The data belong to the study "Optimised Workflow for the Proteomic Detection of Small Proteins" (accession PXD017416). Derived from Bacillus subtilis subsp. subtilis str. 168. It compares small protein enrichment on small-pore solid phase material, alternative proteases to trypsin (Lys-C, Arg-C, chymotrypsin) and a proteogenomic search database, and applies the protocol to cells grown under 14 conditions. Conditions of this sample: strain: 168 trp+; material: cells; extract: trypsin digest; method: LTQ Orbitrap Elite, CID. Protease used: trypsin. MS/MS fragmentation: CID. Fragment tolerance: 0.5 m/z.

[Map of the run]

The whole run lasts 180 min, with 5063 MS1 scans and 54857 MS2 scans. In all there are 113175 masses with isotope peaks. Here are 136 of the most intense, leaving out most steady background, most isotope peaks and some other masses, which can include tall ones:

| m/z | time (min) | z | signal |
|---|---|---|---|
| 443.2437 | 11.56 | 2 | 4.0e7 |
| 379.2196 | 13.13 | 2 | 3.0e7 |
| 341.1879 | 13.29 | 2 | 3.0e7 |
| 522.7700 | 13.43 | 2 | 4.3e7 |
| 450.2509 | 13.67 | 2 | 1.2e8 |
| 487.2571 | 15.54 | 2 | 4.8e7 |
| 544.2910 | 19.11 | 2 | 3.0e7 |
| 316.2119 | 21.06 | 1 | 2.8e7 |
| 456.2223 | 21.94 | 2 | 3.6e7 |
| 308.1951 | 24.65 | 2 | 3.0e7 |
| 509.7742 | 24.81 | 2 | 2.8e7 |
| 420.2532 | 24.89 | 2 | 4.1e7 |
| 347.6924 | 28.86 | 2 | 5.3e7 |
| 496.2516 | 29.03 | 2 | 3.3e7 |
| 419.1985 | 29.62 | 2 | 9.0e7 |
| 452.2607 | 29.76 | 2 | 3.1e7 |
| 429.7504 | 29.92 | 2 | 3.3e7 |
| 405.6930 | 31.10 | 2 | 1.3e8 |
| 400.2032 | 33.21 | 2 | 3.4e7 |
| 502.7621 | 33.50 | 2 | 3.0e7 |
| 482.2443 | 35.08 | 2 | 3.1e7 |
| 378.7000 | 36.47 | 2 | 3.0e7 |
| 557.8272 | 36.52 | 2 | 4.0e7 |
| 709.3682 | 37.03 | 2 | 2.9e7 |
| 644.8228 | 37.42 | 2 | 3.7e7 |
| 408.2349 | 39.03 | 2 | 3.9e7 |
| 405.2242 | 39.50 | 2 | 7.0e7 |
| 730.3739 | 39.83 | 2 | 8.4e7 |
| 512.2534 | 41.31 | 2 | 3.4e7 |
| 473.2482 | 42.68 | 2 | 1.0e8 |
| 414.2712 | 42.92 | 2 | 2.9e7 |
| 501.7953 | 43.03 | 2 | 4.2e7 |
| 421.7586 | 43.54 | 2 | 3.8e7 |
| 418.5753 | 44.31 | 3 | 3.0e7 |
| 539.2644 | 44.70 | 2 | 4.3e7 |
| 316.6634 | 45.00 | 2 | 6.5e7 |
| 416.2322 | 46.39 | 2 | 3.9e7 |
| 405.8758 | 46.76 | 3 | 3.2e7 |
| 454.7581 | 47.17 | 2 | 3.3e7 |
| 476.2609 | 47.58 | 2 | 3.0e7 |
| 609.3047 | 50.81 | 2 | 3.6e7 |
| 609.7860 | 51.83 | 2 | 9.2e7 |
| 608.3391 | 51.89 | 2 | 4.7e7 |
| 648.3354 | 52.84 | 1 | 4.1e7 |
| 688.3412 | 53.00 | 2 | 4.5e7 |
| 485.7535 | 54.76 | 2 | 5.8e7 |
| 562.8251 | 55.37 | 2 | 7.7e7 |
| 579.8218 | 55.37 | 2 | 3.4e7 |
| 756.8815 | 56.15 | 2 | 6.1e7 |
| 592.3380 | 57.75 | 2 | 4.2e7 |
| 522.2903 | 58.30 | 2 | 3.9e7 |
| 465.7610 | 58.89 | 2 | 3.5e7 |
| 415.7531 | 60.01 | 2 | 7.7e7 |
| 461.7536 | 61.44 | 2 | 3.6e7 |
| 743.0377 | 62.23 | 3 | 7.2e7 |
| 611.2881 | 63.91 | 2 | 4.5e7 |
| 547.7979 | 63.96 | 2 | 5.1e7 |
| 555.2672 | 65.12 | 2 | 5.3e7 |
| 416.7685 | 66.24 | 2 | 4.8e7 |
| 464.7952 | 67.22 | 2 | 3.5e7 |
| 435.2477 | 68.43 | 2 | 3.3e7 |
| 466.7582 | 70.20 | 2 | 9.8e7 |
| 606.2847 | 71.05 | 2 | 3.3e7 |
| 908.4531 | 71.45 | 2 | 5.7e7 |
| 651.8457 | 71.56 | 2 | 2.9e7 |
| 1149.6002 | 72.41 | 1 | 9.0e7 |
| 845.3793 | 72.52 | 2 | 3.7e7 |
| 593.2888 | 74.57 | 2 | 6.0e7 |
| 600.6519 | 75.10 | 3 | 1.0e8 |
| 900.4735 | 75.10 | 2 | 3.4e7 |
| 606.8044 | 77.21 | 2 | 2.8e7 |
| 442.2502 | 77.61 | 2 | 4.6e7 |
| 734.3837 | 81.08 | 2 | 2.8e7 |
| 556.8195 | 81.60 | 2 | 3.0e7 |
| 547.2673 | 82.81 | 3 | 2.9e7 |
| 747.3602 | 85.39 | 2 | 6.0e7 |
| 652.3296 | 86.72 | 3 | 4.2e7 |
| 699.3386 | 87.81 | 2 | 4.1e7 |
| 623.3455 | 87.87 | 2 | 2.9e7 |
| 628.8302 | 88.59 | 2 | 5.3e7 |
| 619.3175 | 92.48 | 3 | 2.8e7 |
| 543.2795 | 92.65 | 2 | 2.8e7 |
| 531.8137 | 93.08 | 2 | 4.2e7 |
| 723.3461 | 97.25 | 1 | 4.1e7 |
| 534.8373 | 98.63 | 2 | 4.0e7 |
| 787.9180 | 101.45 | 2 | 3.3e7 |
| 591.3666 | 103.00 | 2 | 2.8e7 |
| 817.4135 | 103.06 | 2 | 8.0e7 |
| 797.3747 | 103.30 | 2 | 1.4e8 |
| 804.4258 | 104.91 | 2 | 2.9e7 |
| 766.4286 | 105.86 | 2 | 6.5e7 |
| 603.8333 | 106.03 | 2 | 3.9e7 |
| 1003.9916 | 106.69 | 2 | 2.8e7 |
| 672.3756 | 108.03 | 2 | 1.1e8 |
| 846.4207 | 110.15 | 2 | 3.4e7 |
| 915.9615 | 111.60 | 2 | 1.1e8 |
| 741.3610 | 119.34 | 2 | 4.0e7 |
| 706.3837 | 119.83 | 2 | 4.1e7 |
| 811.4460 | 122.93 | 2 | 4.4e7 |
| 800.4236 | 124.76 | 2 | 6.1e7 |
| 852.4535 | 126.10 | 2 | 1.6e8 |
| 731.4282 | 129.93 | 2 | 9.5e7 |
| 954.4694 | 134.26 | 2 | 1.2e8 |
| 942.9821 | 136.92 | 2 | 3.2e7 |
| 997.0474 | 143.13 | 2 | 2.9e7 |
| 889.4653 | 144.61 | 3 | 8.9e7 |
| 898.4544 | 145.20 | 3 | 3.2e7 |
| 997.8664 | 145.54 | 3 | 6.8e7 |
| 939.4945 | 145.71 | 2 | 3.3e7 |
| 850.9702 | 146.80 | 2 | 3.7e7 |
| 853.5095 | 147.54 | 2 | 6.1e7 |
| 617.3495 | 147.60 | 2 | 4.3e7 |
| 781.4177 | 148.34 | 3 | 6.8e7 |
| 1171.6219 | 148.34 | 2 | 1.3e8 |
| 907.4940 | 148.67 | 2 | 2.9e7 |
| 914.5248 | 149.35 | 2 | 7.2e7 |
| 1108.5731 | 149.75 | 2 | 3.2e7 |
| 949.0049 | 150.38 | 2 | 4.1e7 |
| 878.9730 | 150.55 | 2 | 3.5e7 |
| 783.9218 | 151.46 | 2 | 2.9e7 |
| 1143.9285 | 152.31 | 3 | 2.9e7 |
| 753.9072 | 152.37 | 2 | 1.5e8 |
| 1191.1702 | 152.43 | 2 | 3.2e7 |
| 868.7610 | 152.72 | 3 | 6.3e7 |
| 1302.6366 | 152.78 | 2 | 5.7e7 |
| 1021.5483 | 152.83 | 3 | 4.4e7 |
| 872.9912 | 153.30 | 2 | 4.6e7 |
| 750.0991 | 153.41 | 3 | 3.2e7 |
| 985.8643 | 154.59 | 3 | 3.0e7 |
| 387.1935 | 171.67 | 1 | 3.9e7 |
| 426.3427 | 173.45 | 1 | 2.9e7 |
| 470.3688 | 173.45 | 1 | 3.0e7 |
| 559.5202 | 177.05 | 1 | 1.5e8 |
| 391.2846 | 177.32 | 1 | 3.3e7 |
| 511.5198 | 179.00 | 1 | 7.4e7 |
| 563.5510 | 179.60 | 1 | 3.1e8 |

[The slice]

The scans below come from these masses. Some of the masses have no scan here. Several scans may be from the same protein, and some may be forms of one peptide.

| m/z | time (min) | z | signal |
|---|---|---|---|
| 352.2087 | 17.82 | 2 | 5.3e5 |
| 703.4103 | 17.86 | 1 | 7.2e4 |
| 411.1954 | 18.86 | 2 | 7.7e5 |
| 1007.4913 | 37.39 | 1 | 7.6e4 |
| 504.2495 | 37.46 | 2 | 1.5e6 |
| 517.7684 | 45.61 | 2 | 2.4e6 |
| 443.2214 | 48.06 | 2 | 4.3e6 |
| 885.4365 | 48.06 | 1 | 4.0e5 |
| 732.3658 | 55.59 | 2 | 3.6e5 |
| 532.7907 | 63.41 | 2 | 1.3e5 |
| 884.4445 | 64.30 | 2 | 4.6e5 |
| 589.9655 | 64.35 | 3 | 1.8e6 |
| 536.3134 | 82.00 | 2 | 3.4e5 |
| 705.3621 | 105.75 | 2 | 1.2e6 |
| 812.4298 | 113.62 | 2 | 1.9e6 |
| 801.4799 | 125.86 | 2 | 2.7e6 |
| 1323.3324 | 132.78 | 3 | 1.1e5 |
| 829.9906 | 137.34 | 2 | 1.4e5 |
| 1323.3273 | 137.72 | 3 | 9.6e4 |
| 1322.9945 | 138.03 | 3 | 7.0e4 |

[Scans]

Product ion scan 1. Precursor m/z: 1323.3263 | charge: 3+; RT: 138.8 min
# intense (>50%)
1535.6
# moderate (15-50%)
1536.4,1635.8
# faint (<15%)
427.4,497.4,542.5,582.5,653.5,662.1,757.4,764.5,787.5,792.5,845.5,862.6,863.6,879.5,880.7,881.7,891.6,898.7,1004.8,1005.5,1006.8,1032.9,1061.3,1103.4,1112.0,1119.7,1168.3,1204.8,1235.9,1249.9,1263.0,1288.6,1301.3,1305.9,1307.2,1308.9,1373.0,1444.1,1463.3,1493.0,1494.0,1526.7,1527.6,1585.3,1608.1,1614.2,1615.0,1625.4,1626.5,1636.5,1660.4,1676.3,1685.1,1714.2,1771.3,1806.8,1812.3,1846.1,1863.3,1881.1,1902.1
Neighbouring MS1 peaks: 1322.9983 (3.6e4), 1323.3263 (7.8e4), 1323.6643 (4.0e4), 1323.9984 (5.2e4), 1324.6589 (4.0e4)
Possible sequences:
1. QNIADGVTVPSC[Carbamidomethyl]INYITGPSN[Deamidated]SADIEMDLVVGVHGPVK | 0.75
Source protein: Lactate utilization protein C (lutC, O32259) (or a close relative), if the peptide is right
Fragment annotation:
  792.5 y8
  891.6 y9
  1119.7 y11
  1493.0 y14
  1608.1 y15
  1881.1 y18
  1112.0 y22++
  1307.2 y25++
  1535.6 y29++
  1585.3 y30++
  1635.8 y31++
  1714.2 y33++
  427.4 b4
  1103.4 y22-H2O++
  1526.7 y29-H2O++
  1615.0 b15-H2O
  1494.0 y14 iso1

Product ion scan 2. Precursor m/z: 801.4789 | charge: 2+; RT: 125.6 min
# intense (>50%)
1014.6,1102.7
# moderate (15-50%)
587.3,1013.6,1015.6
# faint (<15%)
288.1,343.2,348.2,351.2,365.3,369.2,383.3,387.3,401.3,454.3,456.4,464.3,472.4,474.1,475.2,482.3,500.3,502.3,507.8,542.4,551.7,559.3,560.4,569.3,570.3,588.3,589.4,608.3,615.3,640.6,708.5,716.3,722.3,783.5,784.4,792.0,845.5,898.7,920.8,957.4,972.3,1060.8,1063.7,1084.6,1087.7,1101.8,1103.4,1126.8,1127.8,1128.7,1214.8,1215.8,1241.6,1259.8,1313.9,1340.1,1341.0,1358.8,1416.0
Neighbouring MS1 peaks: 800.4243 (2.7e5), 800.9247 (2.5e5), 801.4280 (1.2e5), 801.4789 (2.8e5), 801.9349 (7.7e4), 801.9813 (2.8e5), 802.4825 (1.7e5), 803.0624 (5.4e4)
Possible sequences:
1. SVSLLPTTYIAIVPK | 0.98
Source protein: Lactate utilization protein C (lutC, O32259)
Fragment annotation:
  343.2 y3
  456.4 y4
  1102.7 y10
  1215.8 y11
  1416.0 y13
  708.5 y13++
  387.3 b4
  500.3 b5
  1259.8 b12
  1358.8 b13
  1084.6 y10-H2O
  369.2 b4-H2O
  482.3 b5-H2O
  1241.6 b12-H2O
  1341.0 b13-H2O
  472.4 a5

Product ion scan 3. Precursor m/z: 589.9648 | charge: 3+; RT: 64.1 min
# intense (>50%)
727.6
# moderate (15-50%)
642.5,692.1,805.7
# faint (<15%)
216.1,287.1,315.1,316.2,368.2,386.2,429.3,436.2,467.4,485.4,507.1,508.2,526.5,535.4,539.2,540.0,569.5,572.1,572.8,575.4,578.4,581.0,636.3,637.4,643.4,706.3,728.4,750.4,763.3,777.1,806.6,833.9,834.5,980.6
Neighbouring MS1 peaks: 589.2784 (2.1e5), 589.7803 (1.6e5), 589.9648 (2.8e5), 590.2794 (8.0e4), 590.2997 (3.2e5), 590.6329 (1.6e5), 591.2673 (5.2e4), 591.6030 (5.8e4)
Possible sequences:
1. TGGVAVPEWAHQPQYK | 0.99
Source protein: Lactate utilization protein C (lutC, O32259)
Fragment annotation:
  642.5 y10++
  692.1 y11++
  727.6 y12++
  777.1 y13++
  805.7 y14++
  833.9 y15++
  216.1 b3
  315.1 b4
  386.2 b5
  368.2 b5-H2O
  287.1 a4

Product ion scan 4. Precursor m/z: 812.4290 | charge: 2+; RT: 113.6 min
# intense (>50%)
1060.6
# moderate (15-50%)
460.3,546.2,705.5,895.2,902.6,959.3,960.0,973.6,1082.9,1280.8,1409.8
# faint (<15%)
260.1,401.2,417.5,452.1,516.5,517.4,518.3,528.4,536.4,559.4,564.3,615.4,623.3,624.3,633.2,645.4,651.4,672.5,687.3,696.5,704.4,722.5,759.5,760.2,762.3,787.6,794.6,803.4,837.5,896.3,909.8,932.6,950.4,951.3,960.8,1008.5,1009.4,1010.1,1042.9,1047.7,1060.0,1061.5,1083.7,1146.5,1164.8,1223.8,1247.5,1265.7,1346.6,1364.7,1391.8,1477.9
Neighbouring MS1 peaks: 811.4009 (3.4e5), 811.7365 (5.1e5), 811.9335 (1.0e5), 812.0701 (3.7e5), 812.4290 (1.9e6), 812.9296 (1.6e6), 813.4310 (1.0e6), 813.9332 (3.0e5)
Possible sequences:
1. TLEGYSADDLVTVLK | 0.99
Source protein: Lactate utilization protein C (lutC, O32259)
Fragment annotation:
  260.1 y2
  460.3 y4
  559.4 y5
  672.5 y6
  787.6 y7
  902.6 y8
  973.6 y9
  1060.6 y10
  1223.8 y11
  1280.8 y12
  1409.8 y13
  705.5 y13++
  401.2 b4
  564.3 b5
  651.4 b6
  722.5 b7
  837.5 b8
  1164.8 b11
  1265.7 b12
  1364.7 b13
  1477.9 b14
  1391.8 y13-H2O
  546.2 b5-H2O
  704.4 b7-H2O
  1146.5 b11-H2O
  536.4 a5
  623.3 a6
  803.4 precursor-H2O++
  1061.5 y10 iso1

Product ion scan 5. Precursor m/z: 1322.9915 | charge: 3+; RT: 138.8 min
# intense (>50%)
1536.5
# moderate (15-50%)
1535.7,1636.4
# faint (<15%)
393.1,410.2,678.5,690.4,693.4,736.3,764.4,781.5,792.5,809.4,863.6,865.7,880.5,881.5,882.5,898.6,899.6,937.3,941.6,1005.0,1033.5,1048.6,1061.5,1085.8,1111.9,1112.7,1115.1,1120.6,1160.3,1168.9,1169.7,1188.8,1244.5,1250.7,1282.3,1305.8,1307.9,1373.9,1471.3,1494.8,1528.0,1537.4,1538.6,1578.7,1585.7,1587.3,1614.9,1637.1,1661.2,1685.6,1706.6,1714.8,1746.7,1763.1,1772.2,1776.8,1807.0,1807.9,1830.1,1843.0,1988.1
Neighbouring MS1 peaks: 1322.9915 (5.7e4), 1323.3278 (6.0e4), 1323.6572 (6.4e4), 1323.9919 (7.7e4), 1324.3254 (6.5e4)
Possible sequences:
1. QNIADGVTVPSC[Carbamidomethyl]INYITGPSNSADIEMDLVVGVHGPVK | 0.60
Source protein: Lactate utilization protein C (lutC, O32259) (or a close relative), if the peptide is right
Fragment annotation:
  693.4 y7
  792.5 y8
  1250.7 y12
  690.4 y13++
  1061.5 y21++
  1535.7 y29++
  898.6 b9
  410.2 b4-NH3
  880.5 b9-H2O
  881.5 b9-H2O iso1

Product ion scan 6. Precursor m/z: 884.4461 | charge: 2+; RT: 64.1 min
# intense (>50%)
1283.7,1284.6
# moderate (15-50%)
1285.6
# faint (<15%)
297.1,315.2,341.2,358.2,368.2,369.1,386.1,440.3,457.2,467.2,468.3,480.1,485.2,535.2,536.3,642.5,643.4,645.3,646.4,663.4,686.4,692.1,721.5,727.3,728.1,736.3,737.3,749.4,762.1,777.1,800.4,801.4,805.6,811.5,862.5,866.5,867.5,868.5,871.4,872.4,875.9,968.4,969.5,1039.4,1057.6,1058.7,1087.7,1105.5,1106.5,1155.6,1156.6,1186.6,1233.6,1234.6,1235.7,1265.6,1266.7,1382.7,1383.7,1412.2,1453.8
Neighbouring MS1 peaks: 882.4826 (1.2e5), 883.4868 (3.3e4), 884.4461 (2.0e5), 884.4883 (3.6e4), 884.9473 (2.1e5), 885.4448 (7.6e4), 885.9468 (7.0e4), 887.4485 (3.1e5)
The same neutral mass as scan 3, at another charge and at about the same time. Recurring here: that scan's b5, y10++, y12++ and y14++.
Possible sequences:
1. TGGVAVPEWAHQPQYK | 0.99
Source protein: Lactate utilization protein C (lutC, O32259)
Fragment annotation:
  535.2 y4
  663.4 y5
  800.4 y6
  871.4 y7
  1057.6 y8
  1283.7 y10
  642.5 y10++
  1382.7 y11
  1453.8 y12
  727.3 y12++
  805.6 y14++
  386.1 b5
  485.2 b6
  1105.5 b11
  1233.6 b12
  646.4 y5-NH3
  1265.6 y10-H2O
  297.1 b4-H2O
  368.2 b5-H2O
  467.2 b6-H2O
  358.2 a5
  369.1 b5-H2O iso1
  536.3 y4 iso1
  801.4 y6 iso1
  872.4 y7 iso1
  1106.5 b11 iso1
  1234.6 b12 iso1
  1284.6 y10 iso1
  1383.7 y11 iso1

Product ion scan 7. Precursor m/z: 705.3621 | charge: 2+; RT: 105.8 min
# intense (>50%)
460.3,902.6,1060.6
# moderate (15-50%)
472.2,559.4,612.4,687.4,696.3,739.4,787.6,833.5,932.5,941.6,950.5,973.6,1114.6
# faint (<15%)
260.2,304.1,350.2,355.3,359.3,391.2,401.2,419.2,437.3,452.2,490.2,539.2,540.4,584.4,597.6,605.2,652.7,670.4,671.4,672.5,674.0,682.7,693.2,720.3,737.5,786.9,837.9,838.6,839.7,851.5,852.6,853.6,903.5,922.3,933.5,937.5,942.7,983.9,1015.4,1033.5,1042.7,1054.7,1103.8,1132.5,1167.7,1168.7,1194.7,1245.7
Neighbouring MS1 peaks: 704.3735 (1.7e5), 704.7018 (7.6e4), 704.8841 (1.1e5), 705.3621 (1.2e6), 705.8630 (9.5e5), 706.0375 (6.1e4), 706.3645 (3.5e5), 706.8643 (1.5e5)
Against scan 4, this peptide measures about 214.13 Da lighter. Shared peaks include that scan's y2, y4, y5, y6, y7, y8, y9 and y10. Moved by the same mass: scan 4's b5 to 350.2 (b3 here), b6 to 437.3 (b4 here), b11 to 950.5 (b9 here).
Possible sequences:
1. EGYSADDLVTVLK | 0.99
Source protein: Lactate utilization protein C (lutC, O32259)
Fragment annotation:
  260.2 y2
  359.3 y3
  460.3 y4
  559.4 y5
  672.5 y6
  787.6 y7
  902.6 y8
  973.6 y9
  1060.6 y10
  612.4 y11++
  350.2 b3
  437.3 b4
  851.5 b8
  950.5 b9
  1042.7 y10-H2O
  419.2 b4-H2O
  490.2 b5-H2O
  605.2 b6-H2O
  720.3 b7-H2O
  932.5 b9-H2O
  1033.5 b10-H2O
  1132.5 b11-H2O
  1245.7 b12-H2O
  696.3 precursor-H2O++
  903.5 y8 iso1
  933.5 b9-H2O iso1

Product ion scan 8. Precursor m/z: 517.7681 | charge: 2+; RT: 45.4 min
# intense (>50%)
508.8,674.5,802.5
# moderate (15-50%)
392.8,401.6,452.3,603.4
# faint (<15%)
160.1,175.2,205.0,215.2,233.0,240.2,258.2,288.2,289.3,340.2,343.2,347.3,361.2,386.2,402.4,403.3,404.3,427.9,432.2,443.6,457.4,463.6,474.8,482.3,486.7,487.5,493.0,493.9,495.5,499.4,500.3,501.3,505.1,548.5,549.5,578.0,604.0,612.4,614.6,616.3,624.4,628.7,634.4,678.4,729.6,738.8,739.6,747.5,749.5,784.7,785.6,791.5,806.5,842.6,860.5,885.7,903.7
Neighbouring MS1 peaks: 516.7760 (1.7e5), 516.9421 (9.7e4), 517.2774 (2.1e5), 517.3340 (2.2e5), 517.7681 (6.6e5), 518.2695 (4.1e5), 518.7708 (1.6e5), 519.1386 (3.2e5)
Possible sequences:
1. MTQASDIIR | 0.99
Source protein: Lactate utilization protein C (lutC, O32259)
Fragment annotation:
  175.2 y1
  288.2 y2
  603.4 y5
  674.5 y6
  802.5 y7
  903.7 y8
  452.3 y8++
  233.0 b2
  361.2 b3
  432.2 b4
  634.4 b6
  747.5 b7
  860.5 b8
  499.4 y4-NH3
  785.6 y7-NH3
  392.8 y7-H2O++
  215.2 b2-H2O
  343.2 b3-H2O
  616.3 b6-H2O
  404.3 a4
  401.6 y7++ or y3
  508.8 precursor-H2O++

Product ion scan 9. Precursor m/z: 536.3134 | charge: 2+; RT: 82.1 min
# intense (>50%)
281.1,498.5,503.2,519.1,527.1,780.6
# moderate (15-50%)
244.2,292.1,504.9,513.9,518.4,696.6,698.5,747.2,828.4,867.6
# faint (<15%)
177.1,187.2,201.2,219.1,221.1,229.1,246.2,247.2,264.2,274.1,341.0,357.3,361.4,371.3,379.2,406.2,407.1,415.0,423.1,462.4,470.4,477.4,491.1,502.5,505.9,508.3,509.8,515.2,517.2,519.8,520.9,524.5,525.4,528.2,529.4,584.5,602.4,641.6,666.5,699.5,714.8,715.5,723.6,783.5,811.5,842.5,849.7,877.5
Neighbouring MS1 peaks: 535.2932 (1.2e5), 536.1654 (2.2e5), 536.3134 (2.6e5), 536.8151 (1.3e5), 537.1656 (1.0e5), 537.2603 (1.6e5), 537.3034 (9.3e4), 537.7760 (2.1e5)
Possible sequences:
1. [Carbamidomethyl]-FSGGPVIIPK | 0.60
Source protein: Lactate utilization protein C (lutC, O32259), if the peptide is right
Fragment annotation:
  244.2 y2
  357.3 y3
  470.4 y4
  666.5 y6
  723.6 y7
  780.6 y8
  867.6 y9
  292.1 b2
  406.2 b4
  503.2 b5
  602.4 b6
  715.5 b7
  828.4 b8
  274.1 b2-H2O
  177.1 a1
  264.2 a2
  527.1 precursor-H2O++

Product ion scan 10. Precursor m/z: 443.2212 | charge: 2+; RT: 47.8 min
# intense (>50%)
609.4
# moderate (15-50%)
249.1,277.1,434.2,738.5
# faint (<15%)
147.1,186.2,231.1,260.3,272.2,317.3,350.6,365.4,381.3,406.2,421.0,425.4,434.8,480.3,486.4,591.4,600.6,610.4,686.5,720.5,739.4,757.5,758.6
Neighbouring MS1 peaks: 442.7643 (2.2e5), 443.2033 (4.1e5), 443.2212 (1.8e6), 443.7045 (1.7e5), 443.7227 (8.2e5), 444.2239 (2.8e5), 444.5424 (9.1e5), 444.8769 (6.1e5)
Possible sequences:
1. FEEYGLK | 0.99
Source protein: Lactate utilization protein C (lutC, O32259)
Fragment annotation:
  147.1 y1
  260.3 y2
  317.3 y3
  480.3 y4
  609.4 y5
  738.5 y6
  277.1 b2
  406.2 b3
  739.4 b6
  591.4 y5-H2O
  720.5 y6-H2O
  249.1 a2
  434.2 precursor-H2O++
  610.4 y5 iso1

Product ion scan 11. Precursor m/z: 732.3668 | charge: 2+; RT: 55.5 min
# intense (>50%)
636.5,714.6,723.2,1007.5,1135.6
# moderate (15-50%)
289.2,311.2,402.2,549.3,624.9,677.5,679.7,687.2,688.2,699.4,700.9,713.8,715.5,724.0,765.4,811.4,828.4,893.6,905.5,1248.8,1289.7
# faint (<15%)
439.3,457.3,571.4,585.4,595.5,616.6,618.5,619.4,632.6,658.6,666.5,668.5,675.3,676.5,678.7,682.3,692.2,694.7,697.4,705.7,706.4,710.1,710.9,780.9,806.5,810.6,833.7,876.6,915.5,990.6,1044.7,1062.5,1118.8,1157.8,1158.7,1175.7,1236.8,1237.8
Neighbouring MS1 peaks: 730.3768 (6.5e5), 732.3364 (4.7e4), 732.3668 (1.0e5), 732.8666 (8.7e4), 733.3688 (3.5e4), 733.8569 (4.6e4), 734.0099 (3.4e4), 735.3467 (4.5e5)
Possible sequences:
1. [Carbamidomethyl]-GTIQNQESFLNR | 0.70
Source protein: Lactate utilization protein C (lutC, O32259), if the peptide is right
Fragment annotation:
  289.2 y2
  402.2 y3
  549.3 y4
  636.5 y5
  765.4 y6
  893.6 y7
  1007.5 y8
  1135.6 y9
  1248.8 y10
  624.9 y10++
  675.3 y11++
  457.3 b4
  571.4 b5
  699.4 b6
  828.4 b7
  915.5 b8
  1062.5 b9
  1175.7 b10
  1289.7 b11
  876.6 y7-NH3
  311.2 b3-H2O
  439.3 b4-H2O
  682.3 b6-NH3
  811.4 b7-NH3
  723.2 precursor-H2O++

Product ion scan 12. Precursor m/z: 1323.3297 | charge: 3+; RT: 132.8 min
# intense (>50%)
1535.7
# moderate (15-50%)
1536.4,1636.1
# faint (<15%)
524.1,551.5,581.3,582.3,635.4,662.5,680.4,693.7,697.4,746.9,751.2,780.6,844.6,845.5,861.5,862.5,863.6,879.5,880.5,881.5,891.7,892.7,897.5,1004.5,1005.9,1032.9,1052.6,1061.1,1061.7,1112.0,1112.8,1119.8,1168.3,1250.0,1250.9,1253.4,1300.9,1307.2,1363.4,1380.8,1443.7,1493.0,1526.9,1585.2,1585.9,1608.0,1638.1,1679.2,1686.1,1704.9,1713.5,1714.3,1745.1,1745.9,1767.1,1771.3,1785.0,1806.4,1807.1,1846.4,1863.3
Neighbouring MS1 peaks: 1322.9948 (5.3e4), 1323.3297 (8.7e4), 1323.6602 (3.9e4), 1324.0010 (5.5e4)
Possible sequences:
1. QNIANGVTVPSC[Carbamidomethyl]INYITGPSN[Deamidated]SADIEMDLVVGVHGPVK via the M+1 peak | 0.65
2. QNIANGVTVPSC[Carbamidomethyl]IN[Deamidated]YITGPSNSADIEMDLVVGVHGPVK via the M+1 peak | 0.25
Source protein: Lactate utilization protein C (lutC, O32259)
Fragment annotation (best match):
  1004.5 y10
  1119.8 y11
  1493.0 y14
  1061.7 y21++
  1535.7 y29++
  1585.2 y30++
  1636.1 y31++
  1714.3 y33++
  1771.3 y34++
  1806.4 y35++
  1863.3 y36++
  897.5 b9
  1745.1 b16
  1526.9 y29-H2O++
  680.4 b7-NH3
  879.5 b9-H2O
  880.5 b9-NH3
  881.5 b9-NH3 iso1

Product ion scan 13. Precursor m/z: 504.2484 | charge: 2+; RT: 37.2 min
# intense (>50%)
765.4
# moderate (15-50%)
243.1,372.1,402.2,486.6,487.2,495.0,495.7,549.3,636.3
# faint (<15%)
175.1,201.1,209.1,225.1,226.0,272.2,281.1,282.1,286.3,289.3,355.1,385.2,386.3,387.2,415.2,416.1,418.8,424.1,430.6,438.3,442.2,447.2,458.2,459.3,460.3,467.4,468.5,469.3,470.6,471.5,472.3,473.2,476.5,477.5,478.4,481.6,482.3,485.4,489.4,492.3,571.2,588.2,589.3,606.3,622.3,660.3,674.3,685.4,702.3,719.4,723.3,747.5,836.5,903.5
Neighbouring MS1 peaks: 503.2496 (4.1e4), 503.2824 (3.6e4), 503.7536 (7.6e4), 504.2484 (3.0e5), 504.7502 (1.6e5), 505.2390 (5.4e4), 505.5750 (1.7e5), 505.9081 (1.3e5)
Possible sequences:
1. NQESFLNR | 0.99
Source protein: Lactate utilization protein C (lutC, O32259)
Fragment annotation:
  175.1 y1
  289.3 y2
  402.2 y3
  549.3 y4
  636.3 y5
  765.4 y6
  243.1 b2
  372.1 b3
  459.3 b4
  606.3 b5
  719.4 b6
  272.2 y2-NH3
  385.2 y3-NH3
  225.1 b2-H2O
  226.0 b2-NH3
  355.1 b3-NH3
  442.2 b4-NH3
  588.2 b5-H2O
  702.3 b6-NH3
  495.0 precursor-H2O++
  460.3 b4 iso1

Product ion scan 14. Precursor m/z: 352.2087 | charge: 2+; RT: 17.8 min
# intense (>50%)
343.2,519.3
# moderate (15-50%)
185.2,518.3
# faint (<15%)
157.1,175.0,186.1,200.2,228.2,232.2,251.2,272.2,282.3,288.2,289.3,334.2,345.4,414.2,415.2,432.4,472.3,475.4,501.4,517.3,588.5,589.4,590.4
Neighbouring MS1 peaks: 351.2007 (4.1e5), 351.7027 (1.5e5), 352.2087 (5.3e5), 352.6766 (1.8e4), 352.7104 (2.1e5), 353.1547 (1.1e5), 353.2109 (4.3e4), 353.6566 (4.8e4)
Possible sequences:
1. IASSLGR | 0.99
Source protein: Lactate utilization protein C (lutC, O32259)
Fragment annotation:
  232.2 y2
  345.4 y3
  432.4 y4
  519.3 y5
  590.4 y6
  185.2 b2
  472.3 b5
  414.2 y4-H2O
  251.2 y5-H2O++
  157.1 a2 or y1-H2O
  343.2 precursor-H2O++

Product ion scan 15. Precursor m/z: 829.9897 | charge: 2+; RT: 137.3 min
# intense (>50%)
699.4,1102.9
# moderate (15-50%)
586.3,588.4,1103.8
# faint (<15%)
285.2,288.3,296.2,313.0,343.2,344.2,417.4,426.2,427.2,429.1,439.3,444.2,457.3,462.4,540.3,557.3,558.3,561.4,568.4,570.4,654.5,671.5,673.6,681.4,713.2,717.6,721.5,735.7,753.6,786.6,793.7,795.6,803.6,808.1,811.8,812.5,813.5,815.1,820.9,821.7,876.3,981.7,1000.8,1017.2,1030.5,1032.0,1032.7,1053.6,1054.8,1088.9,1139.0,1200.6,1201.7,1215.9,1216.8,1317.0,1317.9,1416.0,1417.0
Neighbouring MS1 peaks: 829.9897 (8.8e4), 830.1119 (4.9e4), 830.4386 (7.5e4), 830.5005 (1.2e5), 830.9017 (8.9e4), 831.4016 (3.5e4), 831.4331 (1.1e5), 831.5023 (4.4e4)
Possible sequences:
1. [Carbamidomethyl]-SVSLLPTTYIAIVPK | 0.30
Source protein: Lactate utilization protein C (lutC, O32259), if the peptide is right
Fragment annotation:
  343.2 y3
  1102.9 y10
  1215.9 y11
  444.2 b4
  557.3 b5
  1317.0 b12
  439.3 y4-NH3
  699.4 y13-H2O++
  426.2 b4-H2O
  427.2 b4-H2O iso1
  558.3 b5 iso1
  1103.8 y10 iso1
  1216.8 y11 iso1
  1317.9 b12 iso1

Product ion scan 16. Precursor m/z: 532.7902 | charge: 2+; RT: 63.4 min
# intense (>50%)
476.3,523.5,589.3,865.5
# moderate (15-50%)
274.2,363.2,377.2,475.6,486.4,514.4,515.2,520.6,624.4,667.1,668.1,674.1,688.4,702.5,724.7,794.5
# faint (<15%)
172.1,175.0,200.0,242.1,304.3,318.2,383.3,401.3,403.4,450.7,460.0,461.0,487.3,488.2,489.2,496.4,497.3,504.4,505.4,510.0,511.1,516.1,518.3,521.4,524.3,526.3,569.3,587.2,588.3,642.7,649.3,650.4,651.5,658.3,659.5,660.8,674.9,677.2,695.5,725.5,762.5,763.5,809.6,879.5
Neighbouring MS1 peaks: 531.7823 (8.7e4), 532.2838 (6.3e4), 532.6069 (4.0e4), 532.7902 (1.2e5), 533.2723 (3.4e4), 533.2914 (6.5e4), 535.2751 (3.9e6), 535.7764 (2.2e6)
Possible sequences:
1. [Carbamidomethyl]-AAYILVSDR | 0.65
Source protein: Lactate utilization protein C (lutC, O32259), if the peptide is right
Fragment annotation:
  175.0 y1
  377.2 y3
  476.3 y4
  589.3 y5
  702.5 y6
  865.5 y7
  200.0 b2
  363.2 b3
  688.4 b6
  172.1 a2
  523.5 precursor-H2O++

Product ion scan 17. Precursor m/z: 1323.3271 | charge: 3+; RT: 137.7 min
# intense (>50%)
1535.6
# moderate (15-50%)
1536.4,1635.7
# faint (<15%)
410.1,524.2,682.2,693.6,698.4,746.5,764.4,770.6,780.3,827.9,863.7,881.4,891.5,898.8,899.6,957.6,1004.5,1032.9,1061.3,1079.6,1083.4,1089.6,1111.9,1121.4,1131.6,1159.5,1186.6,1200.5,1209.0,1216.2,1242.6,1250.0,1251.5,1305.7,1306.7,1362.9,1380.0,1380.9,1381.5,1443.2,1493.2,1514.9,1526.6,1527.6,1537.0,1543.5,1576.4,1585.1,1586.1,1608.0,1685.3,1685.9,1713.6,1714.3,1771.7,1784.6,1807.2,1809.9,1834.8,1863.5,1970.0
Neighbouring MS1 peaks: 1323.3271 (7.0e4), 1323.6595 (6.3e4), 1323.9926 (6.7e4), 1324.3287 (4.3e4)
Possible sequences:
1. QNIADGVTVPSC[Carbamidomethyl]INYITGPSN[Deamidated]SADIEMDLVVGVHGPVK | 0.55
2. QNIADGVTVPSC[Carbamidomethyl]INYITGPSNSADIEMDLVVGVHGPVK via the M+1 peak | 0.20
3. QNIADGVTVPSC[Carbamidomethyl]IN[Deamidated]YITGPSNSADIEMDLVVGVHGPVK | 0.10
Source protein: Lactate utilization protein C (lutC, O32259) (or a close relative)
Fragment annotation (best match):
  693.6 y7
  891.5 y9
  1004.5 y10
  1608.0 y15
  1061.3 y21++
  1111.9 y22++
  1535.6 y29++
  1585.1 y30++
  1635.7 y31++
  1685.3 y32++
  1713.6 y33++
  1771.7 y34++
  1807.2 y35++
  1863.5 y36++
  698.4 b7
  1242.6 b12
  1527.6 y29-NH3++
  524.2 b5-H2O
  881.4 b9-NH3

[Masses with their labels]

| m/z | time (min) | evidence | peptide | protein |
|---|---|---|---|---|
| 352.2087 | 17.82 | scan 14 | IASSLGR | lutC |
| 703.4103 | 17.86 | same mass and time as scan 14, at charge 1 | IASSLGR | lutC |
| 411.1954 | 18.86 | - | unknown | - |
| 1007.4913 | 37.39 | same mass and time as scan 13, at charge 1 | NQESFLNR | lutC |
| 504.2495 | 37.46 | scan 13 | NQESFLNR | lutC |
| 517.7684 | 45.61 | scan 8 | MTQASDIIR | lutC |
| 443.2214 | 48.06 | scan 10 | FEEYGLK | lutC |
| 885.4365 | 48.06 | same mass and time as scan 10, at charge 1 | FEEYGLK | lutC |
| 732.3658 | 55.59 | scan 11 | [Carbamidomethyl]-GTIQNQESFLNR (uncertain) | lutC, if the peptide is right |
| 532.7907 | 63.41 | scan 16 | [Carbamidomethyl]-AAYILVSDR (uncertain) | lutC, if the peptide is right |
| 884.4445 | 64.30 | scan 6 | TGGVAVPEWAHQPQYK | lutC |
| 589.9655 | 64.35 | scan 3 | TGGVAVPEWAHQPQYK | lutC |
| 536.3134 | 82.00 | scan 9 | [Carbamidomethyl]-FSGGPVIIPK (uncertain) | lutC, if the peptide is right |
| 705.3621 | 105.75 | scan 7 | EGYSADDLVTVLK | lutC |
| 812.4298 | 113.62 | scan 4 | TLEGYSADDLVTVLK | lutC |
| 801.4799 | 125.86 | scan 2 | SVSLLPTTYIAIVPK | lutC |
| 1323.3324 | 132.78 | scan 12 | QNIANGVTVPSC[Carbamidomethyl]INYITGPSN[Deamidated]SADIEMDLVVGVHGPVK via the M+1 peak (uncertain) | lutC |
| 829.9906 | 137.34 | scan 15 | [Carbamidomethyl]-SVSLLPTTYIAIVPK (only a guess) | lutC, if the peptide is right |
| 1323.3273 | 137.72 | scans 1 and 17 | QNIADGVTVPSC[Carbamidomethyl]INYITGPSN[Deamidated]SADIEMDLVVGVHGPVK (uncertain) | lutC (or a close relative), if the peptide is right |
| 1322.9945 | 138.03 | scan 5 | QNIADGVTVPSC[Carbamidomethyl]INYITGPSNSADIEMDLVVGVHGPVK (uncertain) | lutC (or a close relative), if the peptide is right |

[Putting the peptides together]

- Scans 2, 3, 4, 6, 7, 8, 10, 12, 13, 14 and 17: 10 peptides of Lactate utilization protein C (lutC, O32259). These scans cover residues 8-22, 26-56, 98-104, 164-178 and 185-231 of its 240 residues. 1 of the peptides could also come from a close relative. Scans 1, 5, 9, 11, 15 and 16 may belong here too.